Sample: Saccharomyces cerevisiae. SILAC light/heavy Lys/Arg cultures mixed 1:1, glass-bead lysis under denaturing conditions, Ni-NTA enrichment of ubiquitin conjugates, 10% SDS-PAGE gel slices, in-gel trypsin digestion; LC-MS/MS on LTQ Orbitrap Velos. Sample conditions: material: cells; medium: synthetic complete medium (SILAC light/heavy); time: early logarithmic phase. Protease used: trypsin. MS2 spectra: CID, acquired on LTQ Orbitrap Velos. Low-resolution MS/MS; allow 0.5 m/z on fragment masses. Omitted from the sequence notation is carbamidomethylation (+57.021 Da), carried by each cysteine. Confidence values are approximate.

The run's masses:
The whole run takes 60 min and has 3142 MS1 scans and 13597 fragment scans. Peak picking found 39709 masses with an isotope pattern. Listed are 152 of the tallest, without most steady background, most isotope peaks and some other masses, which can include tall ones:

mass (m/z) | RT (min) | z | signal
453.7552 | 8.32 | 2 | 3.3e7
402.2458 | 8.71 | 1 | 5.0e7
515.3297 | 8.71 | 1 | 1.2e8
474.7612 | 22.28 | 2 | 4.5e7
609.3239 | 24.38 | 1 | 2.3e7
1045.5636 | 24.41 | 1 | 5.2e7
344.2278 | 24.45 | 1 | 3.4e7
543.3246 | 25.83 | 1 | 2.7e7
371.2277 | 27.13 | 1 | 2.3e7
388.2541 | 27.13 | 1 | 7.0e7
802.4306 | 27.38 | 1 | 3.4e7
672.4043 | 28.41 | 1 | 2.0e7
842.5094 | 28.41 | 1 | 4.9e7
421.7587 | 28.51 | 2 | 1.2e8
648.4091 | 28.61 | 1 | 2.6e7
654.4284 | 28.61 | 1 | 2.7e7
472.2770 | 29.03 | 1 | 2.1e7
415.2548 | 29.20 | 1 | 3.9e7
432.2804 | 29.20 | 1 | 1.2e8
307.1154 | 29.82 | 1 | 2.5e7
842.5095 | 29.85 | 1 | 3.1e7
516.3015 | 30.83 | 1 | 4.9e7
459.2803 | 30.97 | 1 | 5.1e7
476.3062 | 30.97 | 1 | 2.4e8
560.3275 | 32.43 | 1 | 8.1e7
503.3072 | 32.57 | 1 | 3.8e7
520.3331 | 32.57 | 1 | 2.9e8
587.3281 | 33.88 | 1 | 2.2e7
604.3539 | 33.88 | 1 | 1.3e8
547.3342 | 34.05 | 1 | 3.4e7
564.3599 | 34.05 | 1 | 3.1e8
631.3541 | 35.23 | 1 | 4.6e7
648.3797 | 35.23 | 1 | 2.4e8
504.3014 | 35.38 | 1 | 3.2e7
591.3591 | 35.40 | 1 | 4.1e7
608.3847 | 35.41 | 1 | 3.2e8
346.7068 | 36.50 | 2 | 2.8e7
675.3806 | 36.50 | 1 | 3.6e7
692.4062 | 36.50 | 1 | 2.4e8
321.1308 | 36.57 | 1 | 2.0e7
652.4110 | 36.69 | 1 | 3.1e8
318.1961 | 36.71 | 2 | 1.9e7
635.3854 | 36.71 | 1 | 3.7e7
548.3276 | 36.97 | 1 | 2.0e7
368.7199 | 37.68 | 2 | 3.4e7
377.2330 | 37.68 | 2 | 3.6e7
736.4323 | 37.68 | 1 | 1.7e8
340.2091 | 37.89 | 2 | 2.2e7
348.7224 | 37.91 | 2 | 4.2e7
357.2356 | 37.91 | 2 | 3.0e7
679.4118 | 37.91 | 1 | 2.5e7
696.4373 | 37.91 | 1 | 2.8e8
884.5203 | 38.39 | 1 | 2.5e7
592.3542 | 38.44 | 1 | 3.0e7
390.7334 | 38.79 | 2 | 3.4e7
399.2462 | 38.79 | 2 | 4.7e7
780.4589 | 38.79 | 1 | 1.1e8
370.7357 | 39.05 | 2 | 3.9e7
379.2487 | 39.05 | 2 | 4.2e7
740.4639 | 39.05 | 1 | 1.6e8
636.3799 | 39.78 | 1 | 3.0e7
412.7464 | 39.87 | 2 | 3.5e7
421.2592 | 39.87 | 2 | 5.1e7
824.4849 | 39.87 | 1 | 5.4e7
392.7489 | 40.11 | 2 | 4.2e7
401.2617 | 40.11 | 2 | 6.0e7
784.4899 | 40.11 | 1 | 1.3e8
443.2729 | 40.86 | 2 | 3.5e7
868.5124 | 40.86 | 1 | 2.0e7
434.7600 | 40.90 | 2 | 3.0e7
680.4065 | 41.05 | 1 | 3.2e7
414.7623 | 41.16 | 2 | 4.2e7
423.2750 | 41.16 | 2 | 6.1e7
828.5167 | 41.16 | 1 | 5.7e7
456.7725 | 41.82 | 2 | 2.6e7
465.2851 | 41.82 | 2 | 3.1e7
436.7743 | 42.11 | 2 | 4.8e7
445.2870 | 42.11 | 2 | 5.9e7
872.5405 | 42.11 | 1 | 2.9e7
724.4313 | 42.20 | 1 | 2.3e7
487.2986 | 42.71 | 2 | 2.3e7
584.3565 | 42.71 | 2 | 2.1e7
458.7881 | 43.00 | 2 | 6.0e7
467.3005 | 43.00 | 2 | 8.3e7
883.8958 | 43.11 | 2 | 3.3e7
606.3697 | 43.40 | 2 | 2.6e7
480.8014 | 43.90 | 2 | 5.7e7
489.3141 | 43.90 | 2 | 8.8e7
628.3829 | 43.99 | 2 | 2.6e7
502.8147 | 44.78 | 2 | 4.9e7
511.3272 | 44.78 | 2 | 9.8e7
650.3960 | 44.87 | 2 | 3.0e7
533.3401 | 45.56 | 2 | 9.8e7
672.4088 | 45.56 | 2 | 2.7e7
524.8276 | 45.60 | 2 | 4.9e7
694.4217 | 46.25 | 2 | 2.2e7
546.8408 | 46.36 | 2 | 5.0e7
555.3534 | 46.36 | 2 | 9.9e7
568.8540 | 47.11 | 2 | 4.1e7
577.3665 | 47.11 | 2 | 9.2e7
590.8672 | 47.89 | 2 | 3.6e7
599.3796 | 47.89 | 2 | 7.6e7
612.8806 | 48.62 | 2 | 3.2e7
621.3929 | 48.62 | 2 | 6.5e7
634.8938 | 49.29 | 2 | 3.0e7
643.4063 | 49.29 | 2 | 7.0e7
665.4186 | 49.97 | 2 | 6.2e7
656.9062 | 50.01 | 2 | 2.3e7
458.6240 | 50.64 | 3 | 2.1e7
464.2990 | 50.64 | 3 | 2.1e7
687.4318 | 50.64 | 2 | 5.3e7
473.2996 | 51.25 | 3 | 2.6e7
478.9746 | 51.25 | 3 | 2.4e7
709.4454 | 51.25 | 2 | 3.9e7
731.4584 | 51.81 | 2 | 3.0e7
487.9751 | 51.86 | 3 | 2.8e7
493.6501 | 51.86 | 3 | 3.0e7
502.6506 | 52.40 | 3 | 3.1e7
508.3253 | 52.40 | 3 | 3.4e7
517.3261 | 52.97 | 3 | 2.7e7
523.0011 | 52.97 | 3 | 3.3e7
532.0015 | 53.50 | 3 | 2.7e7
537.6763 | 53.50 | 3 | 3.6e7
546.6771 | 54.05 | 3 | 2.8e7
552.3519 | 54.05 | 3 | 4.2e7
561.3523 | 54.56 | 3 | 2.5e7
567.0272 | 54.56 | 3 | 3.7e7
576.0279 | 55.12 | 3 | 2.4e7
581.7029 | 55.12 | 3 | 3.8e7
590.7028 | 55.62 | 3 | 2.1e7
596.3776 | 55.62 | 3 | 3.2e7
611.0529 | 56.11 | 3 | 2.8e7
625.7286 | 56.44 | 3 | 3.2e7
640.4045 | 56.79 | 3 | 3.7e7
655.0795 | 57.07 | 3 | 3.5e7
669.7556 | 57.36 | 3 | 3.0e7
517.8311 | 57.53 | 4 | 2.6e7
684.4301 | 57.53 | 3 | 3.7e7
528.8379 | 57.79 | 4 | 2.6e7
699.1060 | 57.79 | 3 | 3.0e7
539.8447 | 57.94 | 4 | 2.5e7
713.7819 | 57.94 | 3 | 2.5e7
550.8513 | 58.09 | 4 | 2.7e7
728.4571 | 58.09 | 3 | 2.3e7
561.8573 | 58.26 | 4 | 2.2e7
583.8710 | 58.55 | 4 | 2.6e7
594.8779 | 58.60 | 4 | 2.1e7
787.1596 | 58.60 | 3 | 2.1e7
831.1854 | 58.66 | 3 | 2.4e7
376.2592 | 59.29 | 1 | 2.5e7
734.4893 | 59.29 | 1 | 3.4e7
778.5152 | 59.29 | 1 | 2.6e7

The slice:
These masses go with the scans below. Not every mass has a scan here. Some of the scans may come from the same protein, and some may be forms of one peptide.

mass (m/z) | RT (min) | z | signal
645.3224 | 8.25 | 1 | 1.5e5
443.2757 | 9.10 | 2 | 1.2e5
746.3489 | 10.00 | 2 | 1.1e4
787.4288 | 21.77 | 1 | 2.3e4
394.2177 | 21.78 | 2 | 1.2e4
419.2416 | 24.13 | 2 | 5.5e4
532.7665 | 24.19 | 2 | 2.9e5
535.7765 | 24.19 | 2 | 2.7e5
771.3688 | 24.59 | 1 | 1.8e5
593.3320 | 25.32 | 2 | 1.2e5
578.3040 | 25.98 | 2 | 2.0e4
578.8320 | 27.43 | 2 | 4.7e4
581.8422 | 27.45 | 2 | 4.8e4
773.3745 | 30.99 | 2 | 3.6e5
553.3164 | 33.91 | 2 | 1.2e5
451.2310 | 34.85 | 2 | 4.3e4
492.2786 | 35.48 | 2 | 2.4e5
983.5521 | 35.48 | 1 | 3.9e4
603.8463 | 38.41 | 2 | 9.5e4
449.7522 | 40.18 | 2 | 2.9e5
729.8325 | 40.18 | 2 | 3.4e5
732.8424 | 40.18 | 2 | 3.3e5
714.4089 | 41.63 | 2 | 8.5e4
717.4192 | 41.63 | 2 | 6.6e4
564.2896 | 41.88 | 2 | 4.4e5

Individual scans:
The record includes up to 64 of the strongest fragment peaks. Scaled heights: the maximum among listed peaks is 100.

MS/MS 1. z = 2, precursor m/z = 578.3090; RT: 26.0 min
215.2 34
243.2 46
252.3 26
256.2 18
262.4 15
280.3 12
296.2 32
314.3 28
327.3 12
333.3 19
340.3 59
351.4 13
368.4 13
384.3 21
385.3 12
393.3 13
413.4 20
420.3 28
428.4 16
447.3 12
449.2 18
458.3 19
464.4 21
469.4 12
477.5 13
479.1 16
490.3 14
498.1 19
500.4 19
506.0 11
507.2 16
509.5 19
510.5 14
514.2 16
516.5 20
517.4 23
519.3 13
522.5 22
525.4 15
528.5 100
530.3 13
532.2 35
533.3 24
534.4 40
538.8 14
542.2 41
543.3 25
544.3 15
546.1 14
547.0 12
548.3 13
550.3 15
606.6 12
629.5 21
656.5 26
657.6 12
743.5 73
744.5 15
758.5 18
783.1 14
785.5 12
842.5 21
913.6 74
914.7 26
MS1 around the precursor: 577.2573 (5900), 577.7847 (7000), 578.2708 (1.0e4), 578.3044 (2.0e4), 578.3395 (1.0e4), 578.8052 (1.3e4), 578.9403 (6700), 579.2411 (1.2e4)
Peaks accounted for: 215.2 a2, 243.2 b2, 296.2 b3-H2O, 314.3 b3, 413.4 b4, 525.4 y4-NH3, 542.2 y4, 629.5 y5, 743.5 y6, 842.5 y7, 913.6 y8, 914.7 y8 13C
Candidates, best first: {"LEAVNSM(ox)IEK(+6)": "high"}

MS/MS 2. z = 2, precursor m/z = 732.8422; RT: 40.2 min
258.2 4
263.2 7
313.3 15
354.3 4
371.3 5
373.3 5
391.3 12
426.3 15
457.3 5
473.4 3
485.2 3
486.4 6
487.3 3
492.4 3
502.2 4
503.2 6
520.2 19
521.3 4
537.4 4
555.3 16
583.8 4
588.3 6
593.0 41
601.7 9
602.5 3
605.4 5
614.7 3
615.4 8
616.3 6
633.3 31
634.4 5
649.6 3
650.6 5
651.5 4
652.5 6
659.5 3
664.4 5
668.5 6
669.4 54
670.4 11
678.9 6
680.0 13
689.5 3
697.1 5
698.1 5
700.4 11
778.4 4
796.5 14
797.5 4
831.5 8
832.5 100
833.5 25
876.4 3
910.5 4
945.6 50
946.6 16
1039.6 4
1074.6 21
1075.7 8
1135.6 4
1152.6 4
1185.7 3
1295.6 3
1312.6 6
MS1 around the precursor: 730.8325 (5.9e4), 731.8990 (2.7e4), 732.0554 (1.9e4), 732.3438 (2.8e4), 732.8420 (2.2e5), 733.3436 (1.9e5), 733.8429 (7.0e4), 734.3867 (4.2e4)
Peaks accounted for: 263.2 b2, 313.3 y2, 373.3 b3-H2O, 391.3 b3, 426.3 y3, 473.4 y7²⁺, 492.4 a4, 502.2 b4-H2O, 503.2 b4-NH3, 520.2 b4, 521.3 b4 13C, 537.4 y4-H2O, 555.3 y4, 593.0 y9-H2O²⁺, 601.7 y9²⁺, 605.4 a5, 615.4 b5-H2O, 633.3 b5, 634.4 b5 13C, 652.5 y5-NH3, 659.5 y10²⁺, 669.4 y5, 670.4 y5 13C, 778.4 b6-H2O, 796.5 b6, 797.5 b6 13C, 832.5 y6, 833.5 y6 13C, 910.5 b7, 945.6 y7, 946.6 y7 13C, 1039.6 b8, 1074.6 y8, 1075.7 y8 13C, 1135.6 b9-NH3, 1152.6 b9, 1185.7 y9-NH3, 1295.6 b10-NH3, 1312.6 b10
Candidates, best first: {"FDQELYNELCK(+6)": "very high"}

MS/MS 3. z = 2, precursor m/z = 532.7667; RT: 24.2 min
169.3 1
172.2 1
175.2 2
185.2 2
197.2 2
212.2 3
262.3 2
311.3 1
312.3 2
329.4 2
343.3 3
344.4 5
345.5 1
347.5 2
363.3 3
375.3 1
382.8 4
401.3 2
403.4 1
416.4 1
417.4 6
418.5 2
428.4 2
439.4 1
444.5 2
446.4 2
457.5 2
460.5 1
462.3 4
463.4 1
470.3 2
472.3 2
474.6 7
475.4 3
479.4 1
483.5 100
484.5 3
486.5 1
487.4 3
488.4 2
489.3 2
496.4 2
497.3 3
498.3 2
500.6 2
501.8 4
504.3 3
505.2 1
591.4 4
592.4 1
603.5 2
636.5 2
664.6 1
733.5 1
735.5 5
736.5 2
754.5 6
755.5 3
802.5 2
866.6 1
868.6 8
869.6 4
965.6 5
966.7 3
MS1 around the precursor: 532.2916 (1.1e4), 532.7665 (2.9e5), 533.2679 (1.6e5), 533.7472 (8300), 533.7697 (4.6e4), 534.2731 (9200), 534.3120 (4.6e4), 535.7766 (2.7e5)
Peaks accounted for: 363.3 y3, 462.3 y4, 463.4 y4 13C, 483.5 y8²⁺, 591.4 y5, 592.4 y5 13C, 603.5 b5, 754.5 y6, 755.5 y6 13C, 868.6 y7, 869.6 y7 13C, 965.6 y8, 966.7 y8 13C
Candidates, best first: {"VPNYEVSEK": "very high"}

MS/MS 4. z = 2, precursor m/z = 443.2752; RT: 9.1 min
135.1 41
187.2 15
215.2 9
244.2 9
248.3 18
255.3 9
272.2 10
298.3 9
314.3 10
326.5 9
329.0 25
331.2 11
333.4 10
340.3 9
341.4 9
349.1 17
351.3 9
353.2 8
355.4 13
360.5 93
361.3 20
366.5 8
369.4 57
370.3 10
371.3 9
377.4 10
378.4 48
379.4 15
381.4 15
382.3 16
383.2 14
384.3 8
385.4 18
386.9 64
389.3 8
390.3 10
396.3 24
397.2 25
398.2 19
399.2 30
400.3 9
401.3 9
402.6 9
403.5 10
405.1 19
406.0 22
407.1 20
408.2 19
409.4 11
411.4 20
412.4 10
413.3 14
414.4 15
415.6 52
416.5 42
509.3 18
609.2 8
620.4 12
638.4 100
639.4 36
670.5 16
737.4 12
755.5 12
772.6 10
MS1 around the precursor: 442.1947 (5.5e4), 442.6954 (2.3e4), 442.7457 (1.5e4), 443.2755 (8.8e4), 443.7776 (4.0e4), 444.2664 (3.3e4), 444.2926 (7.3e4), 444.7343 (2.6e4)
Peaks accounted for: 135.1 y1-H2O, 248.3 b2, 377.4 b3, 386.9 y6²⁺, 396.3 y3, 509.3 y4, 638.4 y5, 639.4 y5 13C, 772.6 y6
Candidates, best first: {"IK(+6)ELNEK(+6)": "high"}

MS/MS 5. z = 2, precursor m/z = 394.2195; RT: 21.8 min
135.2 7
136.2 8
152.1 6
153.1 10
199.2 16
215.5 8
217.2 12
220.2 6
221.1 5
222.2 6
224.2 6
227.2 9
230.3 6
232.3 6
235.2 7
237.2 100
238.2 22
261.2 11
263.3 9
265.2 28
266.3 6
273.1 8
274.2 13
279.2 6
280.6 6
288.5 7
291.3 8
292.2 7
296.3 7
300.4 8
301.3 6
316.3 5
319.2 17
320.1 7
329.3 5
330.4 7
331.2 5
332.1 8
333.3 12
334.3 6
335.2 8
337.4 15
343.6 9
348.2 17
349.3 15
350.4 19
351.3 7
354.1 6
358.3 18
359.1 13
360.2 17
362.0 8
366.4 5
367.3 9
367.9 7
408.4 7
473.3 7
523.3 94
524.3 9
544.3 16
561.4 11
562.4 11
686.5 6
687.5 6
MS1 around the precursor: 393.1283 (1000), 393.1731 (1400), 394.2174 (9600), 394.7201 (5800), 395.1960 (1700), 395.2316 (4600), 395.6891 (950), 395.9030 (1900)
Peaks accounted for: 135.2 y1-H2O, 153.1 y1, 224.2 y2, 237.2 a2, 265.2 b2, 319.2 y3-H2O, 337.4 y3, 408.4 y4, 523.3 y5, 524.3 y5 13C, 686.5 y6
Candidates, best first: {"TYDAIAK(+6)": "very high"}

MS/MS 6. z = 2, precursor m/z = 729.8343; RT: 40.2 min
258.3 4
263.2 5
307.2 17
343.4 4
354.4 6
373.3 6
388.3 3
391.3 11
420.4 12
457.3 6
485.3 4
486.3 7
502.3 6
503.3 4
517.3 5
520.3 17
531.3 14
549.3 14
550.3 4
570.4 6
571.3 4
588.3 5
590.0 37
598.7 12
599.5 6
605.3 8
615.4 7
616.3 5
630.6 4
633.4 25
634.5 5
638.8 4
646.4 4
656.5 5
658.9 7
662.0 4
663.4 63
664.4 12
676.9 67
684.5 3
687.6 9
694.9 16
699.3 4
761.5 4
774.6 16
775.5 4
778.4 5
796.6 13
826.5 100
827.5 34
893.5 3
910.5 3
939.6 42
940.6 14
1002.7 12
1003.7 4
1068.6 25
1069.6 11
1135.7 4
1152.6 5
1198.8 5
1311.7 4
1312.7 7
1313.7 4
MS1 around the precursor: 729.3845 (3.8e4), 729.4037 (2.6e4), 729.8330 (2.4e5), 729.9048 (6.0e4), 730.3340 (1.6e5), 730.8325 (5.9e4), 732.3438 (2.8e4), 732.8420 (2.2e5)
Relative to scan 2, the neutral mass is about 6.02 Da lighter. Recurring here: scan 2's b2, b3, b4, b5, b6, b7, b9 and b10. Moved by the same mass: that scan's y2 to 307.2, y3 to 420.4, y4 to 549.3, y5 to 663.4, y6 to 826.5.
Peaks accounted for: 263.2 b2, 307.2 y2, 373.3 b3-H2O, 391.3 b3, 420.4 y3, 502.3 b4-H2O, 520.3 b4, 531.3 y4-H2O, 549.3 y4, 550.3 y4 13C, 590.0 y9-H2O²⁺, 615.4 b5-H2O, 633.4 b5, 634.5 b5 13C, 646.4 y5-NH3, 656.5 y10²⁺, 663.4 y5, 664.4 y5 13C, 778.4 b6-H2O, 796.6 b6, 826.5 y6, 827.5 y6 13C, 893.5 b7-NH3, 910.5 b7, 939.6 y7, 940.6 y7 13C, 1068.6 y8, 1069.6 y8 13C, 1135.7 b9-NH3, 1152.6 b9, 1311.7 y10, 1312.7 b10, 1313.7 b10 13C
Candidates, best first: {"FDQELYNELCK": "very high"}

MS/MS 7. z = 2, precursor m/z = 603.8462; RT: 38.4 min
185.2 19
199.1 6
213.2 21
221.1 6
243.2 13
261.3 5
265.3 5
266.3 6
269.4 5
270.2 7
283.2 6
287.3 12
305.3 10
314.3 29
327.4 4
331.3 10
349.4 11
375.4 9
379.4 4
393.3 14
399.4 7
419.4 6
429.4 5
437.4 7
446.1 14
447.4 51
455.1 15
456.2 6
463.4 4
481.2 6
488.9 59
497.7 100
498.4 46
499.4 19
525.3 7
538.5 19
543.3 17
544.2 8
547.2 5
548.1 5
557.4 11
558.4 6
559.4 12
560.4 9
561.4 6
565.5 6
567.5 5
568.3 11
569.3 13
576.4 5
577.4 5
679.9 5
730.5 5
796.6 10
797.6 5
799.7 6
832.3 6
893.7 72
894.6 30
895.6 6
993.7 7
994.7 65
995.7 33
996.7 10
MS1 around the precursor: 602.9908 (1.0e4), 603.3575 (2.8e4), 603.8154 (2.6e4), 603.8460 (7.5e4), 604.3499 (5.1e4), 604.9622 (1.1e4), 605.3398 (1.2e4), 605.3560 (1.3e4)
Peaks accounted for: 185.2 a2, 213.2 b2, 266.3 y2, 314.3 b3, 379.4 y3, 393.3 b4-H2O, 447.4 y7²⁺, 497.7 y8²⁺, 538.5 y9-H2O²⁺, 796.6 y6, 797.6 y6 13C, 893.7 y7, 894.6 y7 13C, 994.7 y8, 995.7 y8 13C
Candidates, best first: {"IVTPCQELLK(+6)": "very high"}

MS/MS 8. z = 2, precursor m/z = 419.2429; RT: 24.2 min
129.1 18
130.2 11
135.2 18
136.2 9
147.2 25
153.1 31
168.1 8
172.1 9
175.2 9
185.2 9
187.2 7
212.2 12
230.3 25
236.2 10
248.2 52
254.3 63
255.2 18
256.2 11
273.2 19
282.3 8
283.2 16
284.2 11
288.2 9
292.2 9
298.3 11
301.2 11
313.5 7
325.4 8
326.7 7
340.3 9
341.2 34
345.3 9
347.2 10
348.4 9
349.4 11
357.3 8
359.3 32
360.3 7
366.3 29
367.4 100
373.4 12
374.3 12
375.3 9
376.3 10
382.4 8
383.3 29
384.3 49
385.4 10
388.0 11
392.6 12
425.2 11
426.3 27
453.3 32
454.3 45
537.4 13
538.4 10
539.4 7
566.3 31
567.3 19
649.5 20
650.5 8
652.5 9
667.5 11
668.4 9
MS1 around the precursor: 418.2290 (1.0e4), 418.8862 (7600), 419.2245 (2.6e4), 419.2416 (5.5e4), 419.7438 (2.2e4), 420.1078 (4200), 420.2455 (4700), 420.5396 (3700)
Peaks accounted for: 135.2 y1-H2O, 153.1 y1, 168.1 b2-H2O, 254.3 y2, 273.2 a3, 283.2 b3-H2O, 301.2 b3, 340.3 b4-H2O, 367.4 y3, 453.3 b5-H2O, 537.4 y5, 566.3 b6-H2O, 652.5 y6
Candidates, best first: {"QGDGLLTK(+6)": "very high"}

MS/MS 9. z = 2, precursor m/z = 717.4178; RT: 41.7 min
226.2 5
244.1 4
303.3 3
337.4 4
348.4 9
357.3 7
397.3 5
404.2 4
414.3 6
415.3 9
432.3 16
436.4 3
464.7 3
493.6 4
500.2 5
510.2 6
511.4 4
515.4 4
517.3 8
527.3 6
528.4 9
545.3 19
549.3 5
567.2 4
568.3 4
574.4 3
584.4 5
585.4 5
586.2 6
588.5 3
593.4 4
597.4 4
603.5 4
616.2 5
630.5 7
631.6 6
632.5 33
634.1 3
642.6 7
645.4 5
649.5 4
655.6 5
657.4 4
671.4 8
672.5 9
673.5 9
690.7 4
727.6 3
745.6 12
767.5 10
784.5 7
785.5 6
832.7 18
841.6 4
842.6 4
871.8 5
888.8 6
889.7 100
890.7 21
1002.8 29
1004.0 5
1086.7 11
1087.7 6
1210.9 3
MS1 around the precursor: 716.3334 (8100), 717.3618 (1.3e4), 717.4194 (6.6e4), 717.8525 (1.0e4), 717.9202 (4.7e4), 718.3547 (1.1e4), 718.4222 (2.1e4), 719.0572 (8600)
Peaks accounted for: 303.3 b3, 337.4 y3, 404.2 a4, 414.3 b4-H2O, 415.3 b4-NH3, 432.3 b4, 436.4 y4, 517.3 a5, 527.3 b5-H2O, 528.4 b5-NH3, 545.3 b5, 574.4 a6, 584.4 b6-H2O, 585.4 b6-NH3, 632.5 y6, 671.4 b7-H2O, 672.5 b7-NH3, 745.6 y7, 784.5 b8-H2O, 832.7 y8, 889.7 y9, 890.7 y9 13C, 1002.8 y10, 1004.0 y10 13C, 1210.9 b12
Candidates, best first: {"STNEIGSIPVVIAK(+6)": "very high"}

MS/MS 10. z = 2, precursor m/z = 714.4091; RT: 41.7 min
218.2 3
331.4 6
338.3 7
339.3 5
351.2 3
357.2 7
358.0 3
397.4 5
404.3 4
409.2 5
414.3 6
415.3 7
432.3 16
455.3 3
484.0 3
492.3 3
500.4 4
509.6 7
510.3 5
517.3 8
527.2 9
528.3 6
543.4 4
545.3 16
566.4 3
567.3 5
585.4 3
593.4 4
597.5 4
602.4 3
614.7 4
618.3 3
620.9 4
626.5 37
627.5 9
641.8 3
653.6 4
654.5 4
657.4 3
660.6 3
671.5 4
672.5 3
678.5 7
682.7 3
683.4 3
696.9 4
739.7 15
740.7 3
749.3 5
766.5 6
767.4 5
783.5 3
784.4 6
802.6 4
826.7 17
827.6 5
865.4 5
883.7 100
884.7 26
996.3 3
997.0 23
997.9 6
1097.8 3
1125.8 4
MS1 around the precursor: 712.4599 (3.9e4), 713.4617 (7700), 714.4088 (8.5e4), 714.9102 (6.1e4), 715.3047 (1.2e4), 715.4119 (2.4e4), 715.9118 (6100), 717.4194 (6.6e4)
Relative to scan 9, this peptide measures about 6.02 Da lighter. Shared peaks include that scan's b4 and b5. Shifted by that mass: scan 9's y3 to 331.4, y6 to 626.5, y7 to 739.7, y8 to 826.7, y9 to 883.7.
Peaks accounted for: 218.2 y2, 331.4 y3, 404.3 a4, 414.3 b4-H2O, 415.3 b4-NH3, 432.3 b4, 517.3 a5, 527.2 b5-H2O, 545.3 b5, 585.4 b6-NH3, 602.4 b6, 626.5 y6, 627.5 y6 13C, 739.7 y7, 740.7 y7 13C, 784.4 b8-H2O, 802.6 b8, 826.7 y8, 827.6 y8 13C, 883.7 y9, 884.7 y9 13C, 997.0 y10, 997.9 y10 13C, 1097.8 b11, 1125.8 y11
Candidates, best first: {"STNEIGSIPVVIAK": "very high"}

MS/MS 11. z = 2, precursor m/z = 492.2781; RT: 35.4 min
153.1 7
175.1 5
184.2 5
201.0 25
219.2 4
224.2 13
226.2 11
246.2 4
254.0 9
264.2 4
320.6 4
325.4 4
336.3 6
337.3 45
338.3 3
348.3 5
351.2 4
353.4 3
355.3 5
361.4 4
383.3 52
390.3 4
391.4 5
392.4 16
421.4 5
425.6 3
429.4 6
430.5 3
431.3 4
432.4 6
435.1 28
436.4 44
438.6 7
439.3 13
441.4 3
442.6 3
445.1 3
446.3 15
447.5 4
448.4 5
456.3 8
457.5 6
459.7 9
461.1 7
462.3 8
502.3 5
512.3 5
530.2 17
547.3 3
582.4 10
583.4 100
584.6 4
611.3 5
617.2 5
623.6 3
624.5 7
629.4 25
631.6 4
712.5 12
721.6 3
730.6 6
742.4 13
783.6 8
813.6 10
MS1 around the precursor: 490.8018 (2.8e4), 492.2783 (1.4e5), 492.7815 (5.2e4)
Peaks accounted for: 201.0 b2, 224.2 y2, 337.3 y3, 383.3 b4-H2O or y7-H2O²⁺, 392.4 y7²⁺, 436.4 y4, 583.4 y5, 584.6 y5 13C, 629.4 b6-H2O, 712.5 y6, 742.4 b7-H2O, 783.6 y7
Candidates, best first: {"EAAEFVLAK(+6)": "very high"}

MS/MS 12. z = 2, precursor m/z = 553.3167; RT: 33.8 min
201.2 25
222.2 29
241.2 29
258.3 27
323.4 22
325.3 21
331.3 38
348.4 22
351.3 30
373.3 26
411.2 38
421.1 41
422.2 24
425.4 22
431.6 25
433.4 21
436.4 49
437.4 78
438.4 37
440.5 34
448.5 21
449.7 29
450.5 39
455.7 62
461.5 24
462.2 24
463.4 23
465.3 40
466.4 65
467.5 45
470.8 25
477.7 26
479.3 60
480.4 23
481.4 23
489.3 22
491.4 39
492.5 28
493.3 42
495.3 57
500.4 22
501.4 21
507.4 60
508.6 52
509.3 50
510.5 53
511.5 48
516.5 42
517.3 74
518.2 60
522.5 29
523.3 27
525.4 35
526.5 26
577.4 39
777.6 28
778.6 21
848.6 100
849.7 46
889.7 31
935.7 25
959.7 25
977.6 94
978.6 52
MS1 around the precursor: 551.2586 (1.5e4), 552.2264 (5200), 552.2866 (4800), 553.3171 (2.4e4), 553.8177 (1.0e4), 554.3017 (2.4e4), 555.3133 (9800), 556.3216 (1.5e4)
Peaks accounted for: 201.2 y2-NH3, 241.2 b2-NH3, 258.3 b2, 331.3 y3, 489.3 y9²⁺, 577.4 y5, 777.6 y7, 848.6 y8, 849.7 y8 13C, 959.7 b9, 977.6 y9, 978.6 y9 13C
Candidates, best first: {"KEAAEFVLAK": "very high"}

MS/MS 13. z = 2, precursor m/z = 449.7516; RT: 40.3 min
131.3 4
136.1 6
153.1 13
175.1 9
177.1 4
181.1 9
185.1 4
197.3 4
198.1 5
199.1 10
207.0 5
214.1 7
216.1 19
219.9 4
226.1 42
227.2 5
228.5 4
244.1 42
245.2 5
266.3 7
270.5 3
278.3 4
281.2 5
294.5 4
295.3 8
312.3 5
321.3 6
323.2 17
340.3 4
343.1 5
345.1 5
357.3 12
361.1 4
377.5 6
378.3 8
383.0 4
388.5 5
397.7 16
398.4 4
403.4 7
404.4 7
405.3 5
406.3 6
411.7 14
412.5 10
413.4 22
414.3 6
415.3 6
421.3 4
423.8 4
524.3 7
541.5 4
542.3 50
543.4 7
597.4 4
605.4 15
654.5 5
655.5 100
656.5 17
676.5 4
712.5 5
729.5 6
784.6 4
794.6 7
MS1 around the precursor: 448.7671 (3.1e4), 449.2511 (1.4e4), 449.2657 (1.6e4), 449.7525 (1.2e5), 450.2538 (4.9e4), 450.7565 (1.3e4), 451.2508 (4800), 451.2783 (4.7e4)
Peaks accounted for: 216.1 a2, 226.1 b2-H2O or y2-H2O, 244.1 b2 or y2, 340.3 y3-NH3, 357.3 y3, 524.3 b5-H2O, 542.3 b5, 543.4 b5 13C, 655.5 y6, 656.5 y6 13C
Candidates, best first: {"ENGIQLPK": "moderate"}

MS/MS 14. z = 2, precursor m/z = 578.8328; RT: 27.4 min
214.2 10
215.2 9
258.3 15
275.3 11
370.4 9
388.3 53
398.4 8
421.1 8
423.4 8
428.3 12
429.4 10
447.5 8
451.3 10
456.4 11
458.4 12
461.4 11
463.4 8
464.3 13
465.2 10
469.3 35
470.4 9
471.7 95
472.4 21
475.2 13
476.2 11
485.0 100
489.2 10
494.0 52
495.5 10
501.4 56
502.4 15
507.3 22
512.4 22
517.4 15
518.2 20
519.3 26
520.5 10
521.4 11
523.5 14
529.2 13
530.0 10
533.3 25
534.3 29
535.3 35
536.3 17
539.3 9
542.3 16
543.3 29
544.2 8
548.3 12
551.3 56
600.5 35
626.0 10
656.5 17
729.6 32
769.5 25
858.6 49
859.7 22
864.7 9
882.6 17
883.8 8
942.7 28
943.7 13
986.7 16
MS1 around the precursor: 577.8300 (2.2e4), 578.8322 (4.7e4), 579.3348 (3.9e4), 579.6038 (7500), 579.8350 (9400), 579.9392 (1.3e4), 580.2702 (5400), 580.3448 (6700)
Peaks accounted for: 275.3 y2, 370.4 y3-H2O, 388.3 y3, 428.3 b4, 494.0 y8²⁺, 501.4 y4, 502.4 y4 13C, 539.3 b5-H2O, 600.5 y5, 656.5 b6, 729.6 y6, 769.5 b7, 858.6 y7, 859.7 y7 13C, 882.6 b8, 883.8 b8 13C, 986.7 y8
Candidates, best first: {"VAQEEVIIQK": "very high"}

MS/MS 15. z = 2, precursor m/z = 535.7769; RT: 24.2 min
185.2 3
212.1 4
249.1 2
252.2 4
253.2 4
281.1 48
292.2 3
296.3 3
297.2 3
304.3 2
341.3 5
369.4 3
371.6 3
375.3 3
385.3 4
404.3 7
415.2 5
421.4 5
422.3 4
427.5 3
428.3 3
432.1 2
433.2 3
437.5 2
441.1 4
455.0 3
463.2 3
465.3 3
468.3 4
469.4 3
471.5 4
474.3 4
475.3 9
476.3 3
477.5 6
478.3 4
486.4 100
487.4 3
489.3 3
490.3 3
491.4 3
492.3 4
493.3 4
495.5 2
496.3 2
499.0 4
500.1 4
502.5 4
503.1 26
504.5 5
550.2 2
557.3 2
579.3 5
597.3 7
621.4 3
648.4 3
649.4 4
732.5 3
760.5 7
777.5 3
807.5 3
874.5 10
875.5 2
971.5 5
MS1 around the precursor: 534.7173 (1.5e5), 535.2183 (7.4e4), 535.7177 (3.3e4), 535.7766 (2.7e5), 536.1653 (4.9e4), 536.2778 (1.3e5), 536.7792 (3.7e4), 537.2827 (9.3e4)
Against scan 3, this peptide measures about 6.02 Da heavier. Moved by the same mass: scan 3's y3 to 369.4, y4 to 468.3, y5 to 597.3, y6 to 760.5, y7 to 874.5.
Peaks accounted for: 369.4 y3, 468.3 y4, 474.3 b4, 486.4 y8²⁺, 579.3 y5-H2O, 597.3 y5, 760.5 y6, 874.5 y7, 875.5 y7 13C, 971.5 y8
Candidates, best first: {"VPNYEVSEK(+6)": "very high"}

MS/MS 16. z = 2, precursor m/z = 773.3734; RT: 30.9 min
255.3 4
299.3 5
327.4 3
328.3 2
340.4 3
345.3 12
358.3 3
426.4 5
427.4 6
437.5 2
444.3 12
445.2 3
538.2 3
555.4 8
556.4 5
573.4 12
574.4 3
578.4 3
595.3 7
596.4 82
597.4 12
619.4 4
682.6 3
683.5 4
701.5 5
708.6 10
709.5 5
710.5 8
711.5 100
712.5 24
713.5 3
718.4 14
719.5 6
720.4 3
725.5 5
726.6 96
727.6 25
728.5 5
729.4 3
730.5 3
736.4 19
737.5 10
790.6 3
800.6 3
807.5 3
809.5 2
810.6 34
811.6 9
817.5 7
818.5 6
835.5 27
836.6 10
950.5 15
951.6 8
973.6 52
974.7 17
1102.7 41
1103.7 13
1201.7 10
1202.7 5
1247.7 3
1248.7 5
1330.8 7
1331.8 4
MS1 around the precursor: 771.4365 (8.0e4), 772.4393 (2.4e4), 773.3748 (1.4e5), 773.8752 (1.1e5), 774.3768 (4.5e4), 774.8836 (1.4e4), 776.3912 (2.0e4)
Peaks accounted for: 299.3 y2, 327.4 b3-H2O, 345.3 b3, 426.4 b4-H2O, 427.4 b4-NH3, 444.3 b4, 445.2 b4 13C, 555.4 b5-H2O, 573.4 b5, 574.4 b5 13C, 578.4 y5-H2O, 596.4 y5, 597.4 y5 13C, 711.5 y6, 712.5 y6 13C, 718.4 b6-H2O, 736.4 b6, 737.5 b6 13C, 807.5 a7, 810.6 y7, 811.6 y7 13C, 817.5 b7-H2O, 835.5 b7, 836.6 b7 13C, 950.5 b8, 951.6 b8 13C, 973.6 y8, 974.7 y8 13C, 1102.7 y9, 1103.7 y9 13C, 1201.7 y10, 1202.7 y10 13C, 1247.7 b11, 1330.8 y11, 1331.8 y11 13C
Candidates, best first: {"SQEVEYVDPTVNR(+10)": "very high"}

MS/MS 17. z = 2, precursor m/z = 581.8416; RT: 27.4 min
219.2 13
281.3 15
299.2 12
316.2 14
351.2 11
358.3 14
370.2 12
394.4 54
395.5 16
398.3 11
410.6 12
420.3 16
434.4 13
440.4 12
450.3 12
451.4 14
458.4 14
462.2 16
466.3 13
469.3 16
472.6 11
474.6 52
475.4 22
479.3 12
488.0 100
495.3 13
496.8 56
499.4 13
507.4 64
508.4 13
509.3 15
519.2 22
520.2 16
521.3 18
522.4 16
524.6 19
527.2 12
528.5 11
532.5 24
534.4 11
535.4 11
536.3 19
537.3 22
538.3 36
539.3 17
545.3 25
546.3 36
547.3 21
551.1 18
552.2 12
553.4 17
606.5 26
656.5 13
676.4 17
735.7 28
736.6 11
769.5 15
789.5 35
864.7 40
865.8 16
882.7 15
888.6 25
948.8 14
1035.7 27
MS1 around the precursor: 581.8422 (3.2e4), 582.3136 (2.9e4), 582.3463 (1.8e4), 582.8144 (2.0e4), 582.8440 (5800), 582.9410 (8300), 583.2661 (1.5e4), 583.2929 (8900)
Relative to scan 14, the neutral mass is about 6.02 Da heavier. Shared peaks include that scan's b6, b7 and b8. Moved by the same mass: scan 14's y3 to 394.4, y4 to 507.4, y5 to 606.5, y6 to 735.7, y7 to 864.7.
Peaks accounted for: 281.3 y2 or b3-H2O, 299.2 b3, 394.4 y3, 395.5 y3 13C, 488.0 y8-H2O²⁺, 496.8 y8²⁺, 507.4 y4, 508.4 y4 13C, 532.5 y9²⁺, 606.5 y5, 656.5 b6, 735.7 y6, 736.6 y6 13C, 769.5 b7, 864.7 y7, 865.8 y7 13C, 882.7 b8
Candidates, best first: {"VAQEEVIIQK(+6)": "very high"}

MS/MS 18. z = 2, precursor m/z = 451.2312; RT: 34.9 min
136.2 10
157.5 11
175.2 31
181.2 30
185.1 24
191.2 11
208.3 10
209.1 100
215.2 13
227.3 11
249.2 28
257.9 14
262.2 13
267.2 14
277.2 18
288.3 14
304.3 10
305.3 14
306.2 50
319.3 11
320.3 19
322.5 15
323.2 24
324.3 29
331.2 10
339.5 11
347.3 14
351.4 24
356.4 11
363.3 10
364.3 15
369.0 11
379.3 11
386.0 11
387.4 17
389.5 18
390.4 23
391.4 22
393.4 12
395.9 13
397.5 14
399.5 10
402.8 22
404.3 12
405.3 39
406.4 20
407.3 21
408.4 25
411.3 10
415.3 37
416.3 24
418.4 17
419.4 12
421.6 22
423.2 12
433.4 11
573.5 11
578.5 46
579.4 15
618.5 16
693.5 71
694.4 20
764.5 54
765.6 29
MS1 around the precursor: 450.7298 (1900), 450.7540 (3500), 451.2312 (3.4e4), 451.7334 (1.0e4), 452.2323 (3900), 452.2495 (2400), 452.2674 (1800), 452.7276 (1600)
Peaks accounted for: 181.2 a2, 185.1 y1, 191.2 b2-H2O, 209.1 b2, 267.2 y2-NH3, 306.2 b3-H2O, 324.3 b3, 347.3 y5²⁺, 578.5 y4, 579.4 y4 13C, 693.5 y5, 694.4 y5 13C, 764.5 y6, 765.6 y6 13C
Candidates, best first: {"HADFFVR(+10)": "very high"}

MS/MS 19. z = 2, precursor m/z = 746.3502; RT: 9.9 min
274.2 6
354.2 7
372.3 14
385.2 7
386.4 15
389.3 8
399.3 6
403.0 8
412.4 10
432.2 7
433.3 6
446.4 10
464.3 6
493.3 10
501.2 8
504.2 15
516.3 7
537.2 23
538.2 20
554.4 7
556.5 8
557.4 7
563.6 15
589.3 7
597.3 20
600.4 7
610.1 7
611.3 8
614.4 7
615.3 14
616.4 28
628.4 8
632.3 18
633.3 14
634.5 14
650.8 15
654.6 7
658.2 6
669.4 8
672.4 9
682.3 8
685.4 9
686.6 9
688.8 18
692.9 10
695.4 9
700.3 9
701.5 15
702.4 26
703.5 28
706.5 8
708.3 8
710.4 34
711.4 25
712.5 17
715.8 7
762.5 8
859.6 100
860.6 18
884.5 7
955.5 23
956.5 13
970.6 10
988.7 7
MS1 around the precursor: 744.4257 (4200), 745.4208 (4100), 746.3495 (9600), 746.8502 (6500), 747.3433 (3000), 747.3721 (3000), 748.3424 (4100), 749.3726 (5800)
Peaks accounted for: 274.2 b3, 385.2 b4-H2O, 403.0 b4, 504.2 b5, 537.2 y5, 615.3 b6-H2O, 762.5 y7, 859.6 y8, 860.6 y8 13C, 955.5 b9, 956.5 b9 13C, 988.7 y9
Candidates, best first: {"SEGETEPPQPAESK(+6)": "very high"}

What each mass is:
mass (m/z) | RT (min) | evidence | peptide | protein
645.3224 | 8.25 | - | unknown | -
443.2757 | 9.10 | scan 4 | IK(+6)ELNEK(+6) | RPN7 (or a close relative)
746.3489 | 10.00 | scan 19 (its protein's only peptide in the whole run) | SEGETEPPQPAESK(+6) | ARO8 (rests on one peptide)
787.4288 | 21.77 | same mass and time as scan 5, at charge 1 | TYDAIAK(+6) | GPP1
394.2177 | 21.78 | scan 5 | TYDAIAK(+6) | GPP1
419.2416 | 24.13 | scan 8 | QGDGLLTK(+6) | RPN7
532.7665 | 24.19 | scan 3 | VPNYEVSEK | RPN7
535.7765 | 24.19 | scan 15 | VPNYEVSEK(+6) | RPN7
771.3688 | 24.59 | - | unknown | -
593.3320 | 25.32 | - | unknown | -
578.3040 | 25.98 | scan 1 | LEAVNSM(ox)IEK(+6) | RPN7
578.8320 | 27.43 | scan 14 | VAQEEVIIQK | BAG7
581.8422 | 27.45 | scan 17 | VAQEEVIIQK(+6) | BAG7
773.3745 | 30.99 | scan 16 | SQEVEYVDPTVNR(+10) | RPN7
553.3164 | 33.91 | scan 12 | KEAAEFVLAK | RPN7
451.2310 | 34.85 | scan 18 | HADFFVR(+10) | RPN7
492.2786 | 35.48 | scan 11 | EAAEFVLAK(+6) | RPN7
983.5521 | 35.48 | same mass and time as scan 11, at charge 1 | EAAEFVLAK(+6) | RPN7
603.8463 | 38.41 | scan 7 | IVTPCQELLK(+6) | RVS167
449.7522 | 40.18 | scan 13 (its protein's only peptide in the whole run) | ENGIQLPK (uncertain) | CLB2, if the peptide is right (rests on one peptide)
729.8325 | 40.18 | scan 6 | FDQELYNELCK | RPN7
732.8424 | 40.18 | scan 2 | FDQELYNELCK(+6) | RPN7
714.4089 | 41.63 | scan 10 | STNEIGSIPVVIAK | BAG7
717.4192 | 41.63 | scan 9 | STNEIGSIPVVIAK(+6) | BAG7
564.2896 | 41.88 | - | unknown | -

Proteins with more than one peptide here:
- Scans 1, 2, 3, 4, 6, 8, 11, 12, 15, 16 and 18: 9 peptides of 26S proteasome regulatory subunit RPN7 (RPN7, Q06103). These scans cover residues 8-29, 44-53, 94-104, 110-116, 191-200, 325-331 and 406-413 of its 429 residues. 1 of the peptides could also come from a close relative.
- Scans 9, 10, 14 and 17: 2 peptides of Rho-GTPase-activating protein BAG7 (BAG7, Q12128). These scans cover residues 58-81 of its 409 residues.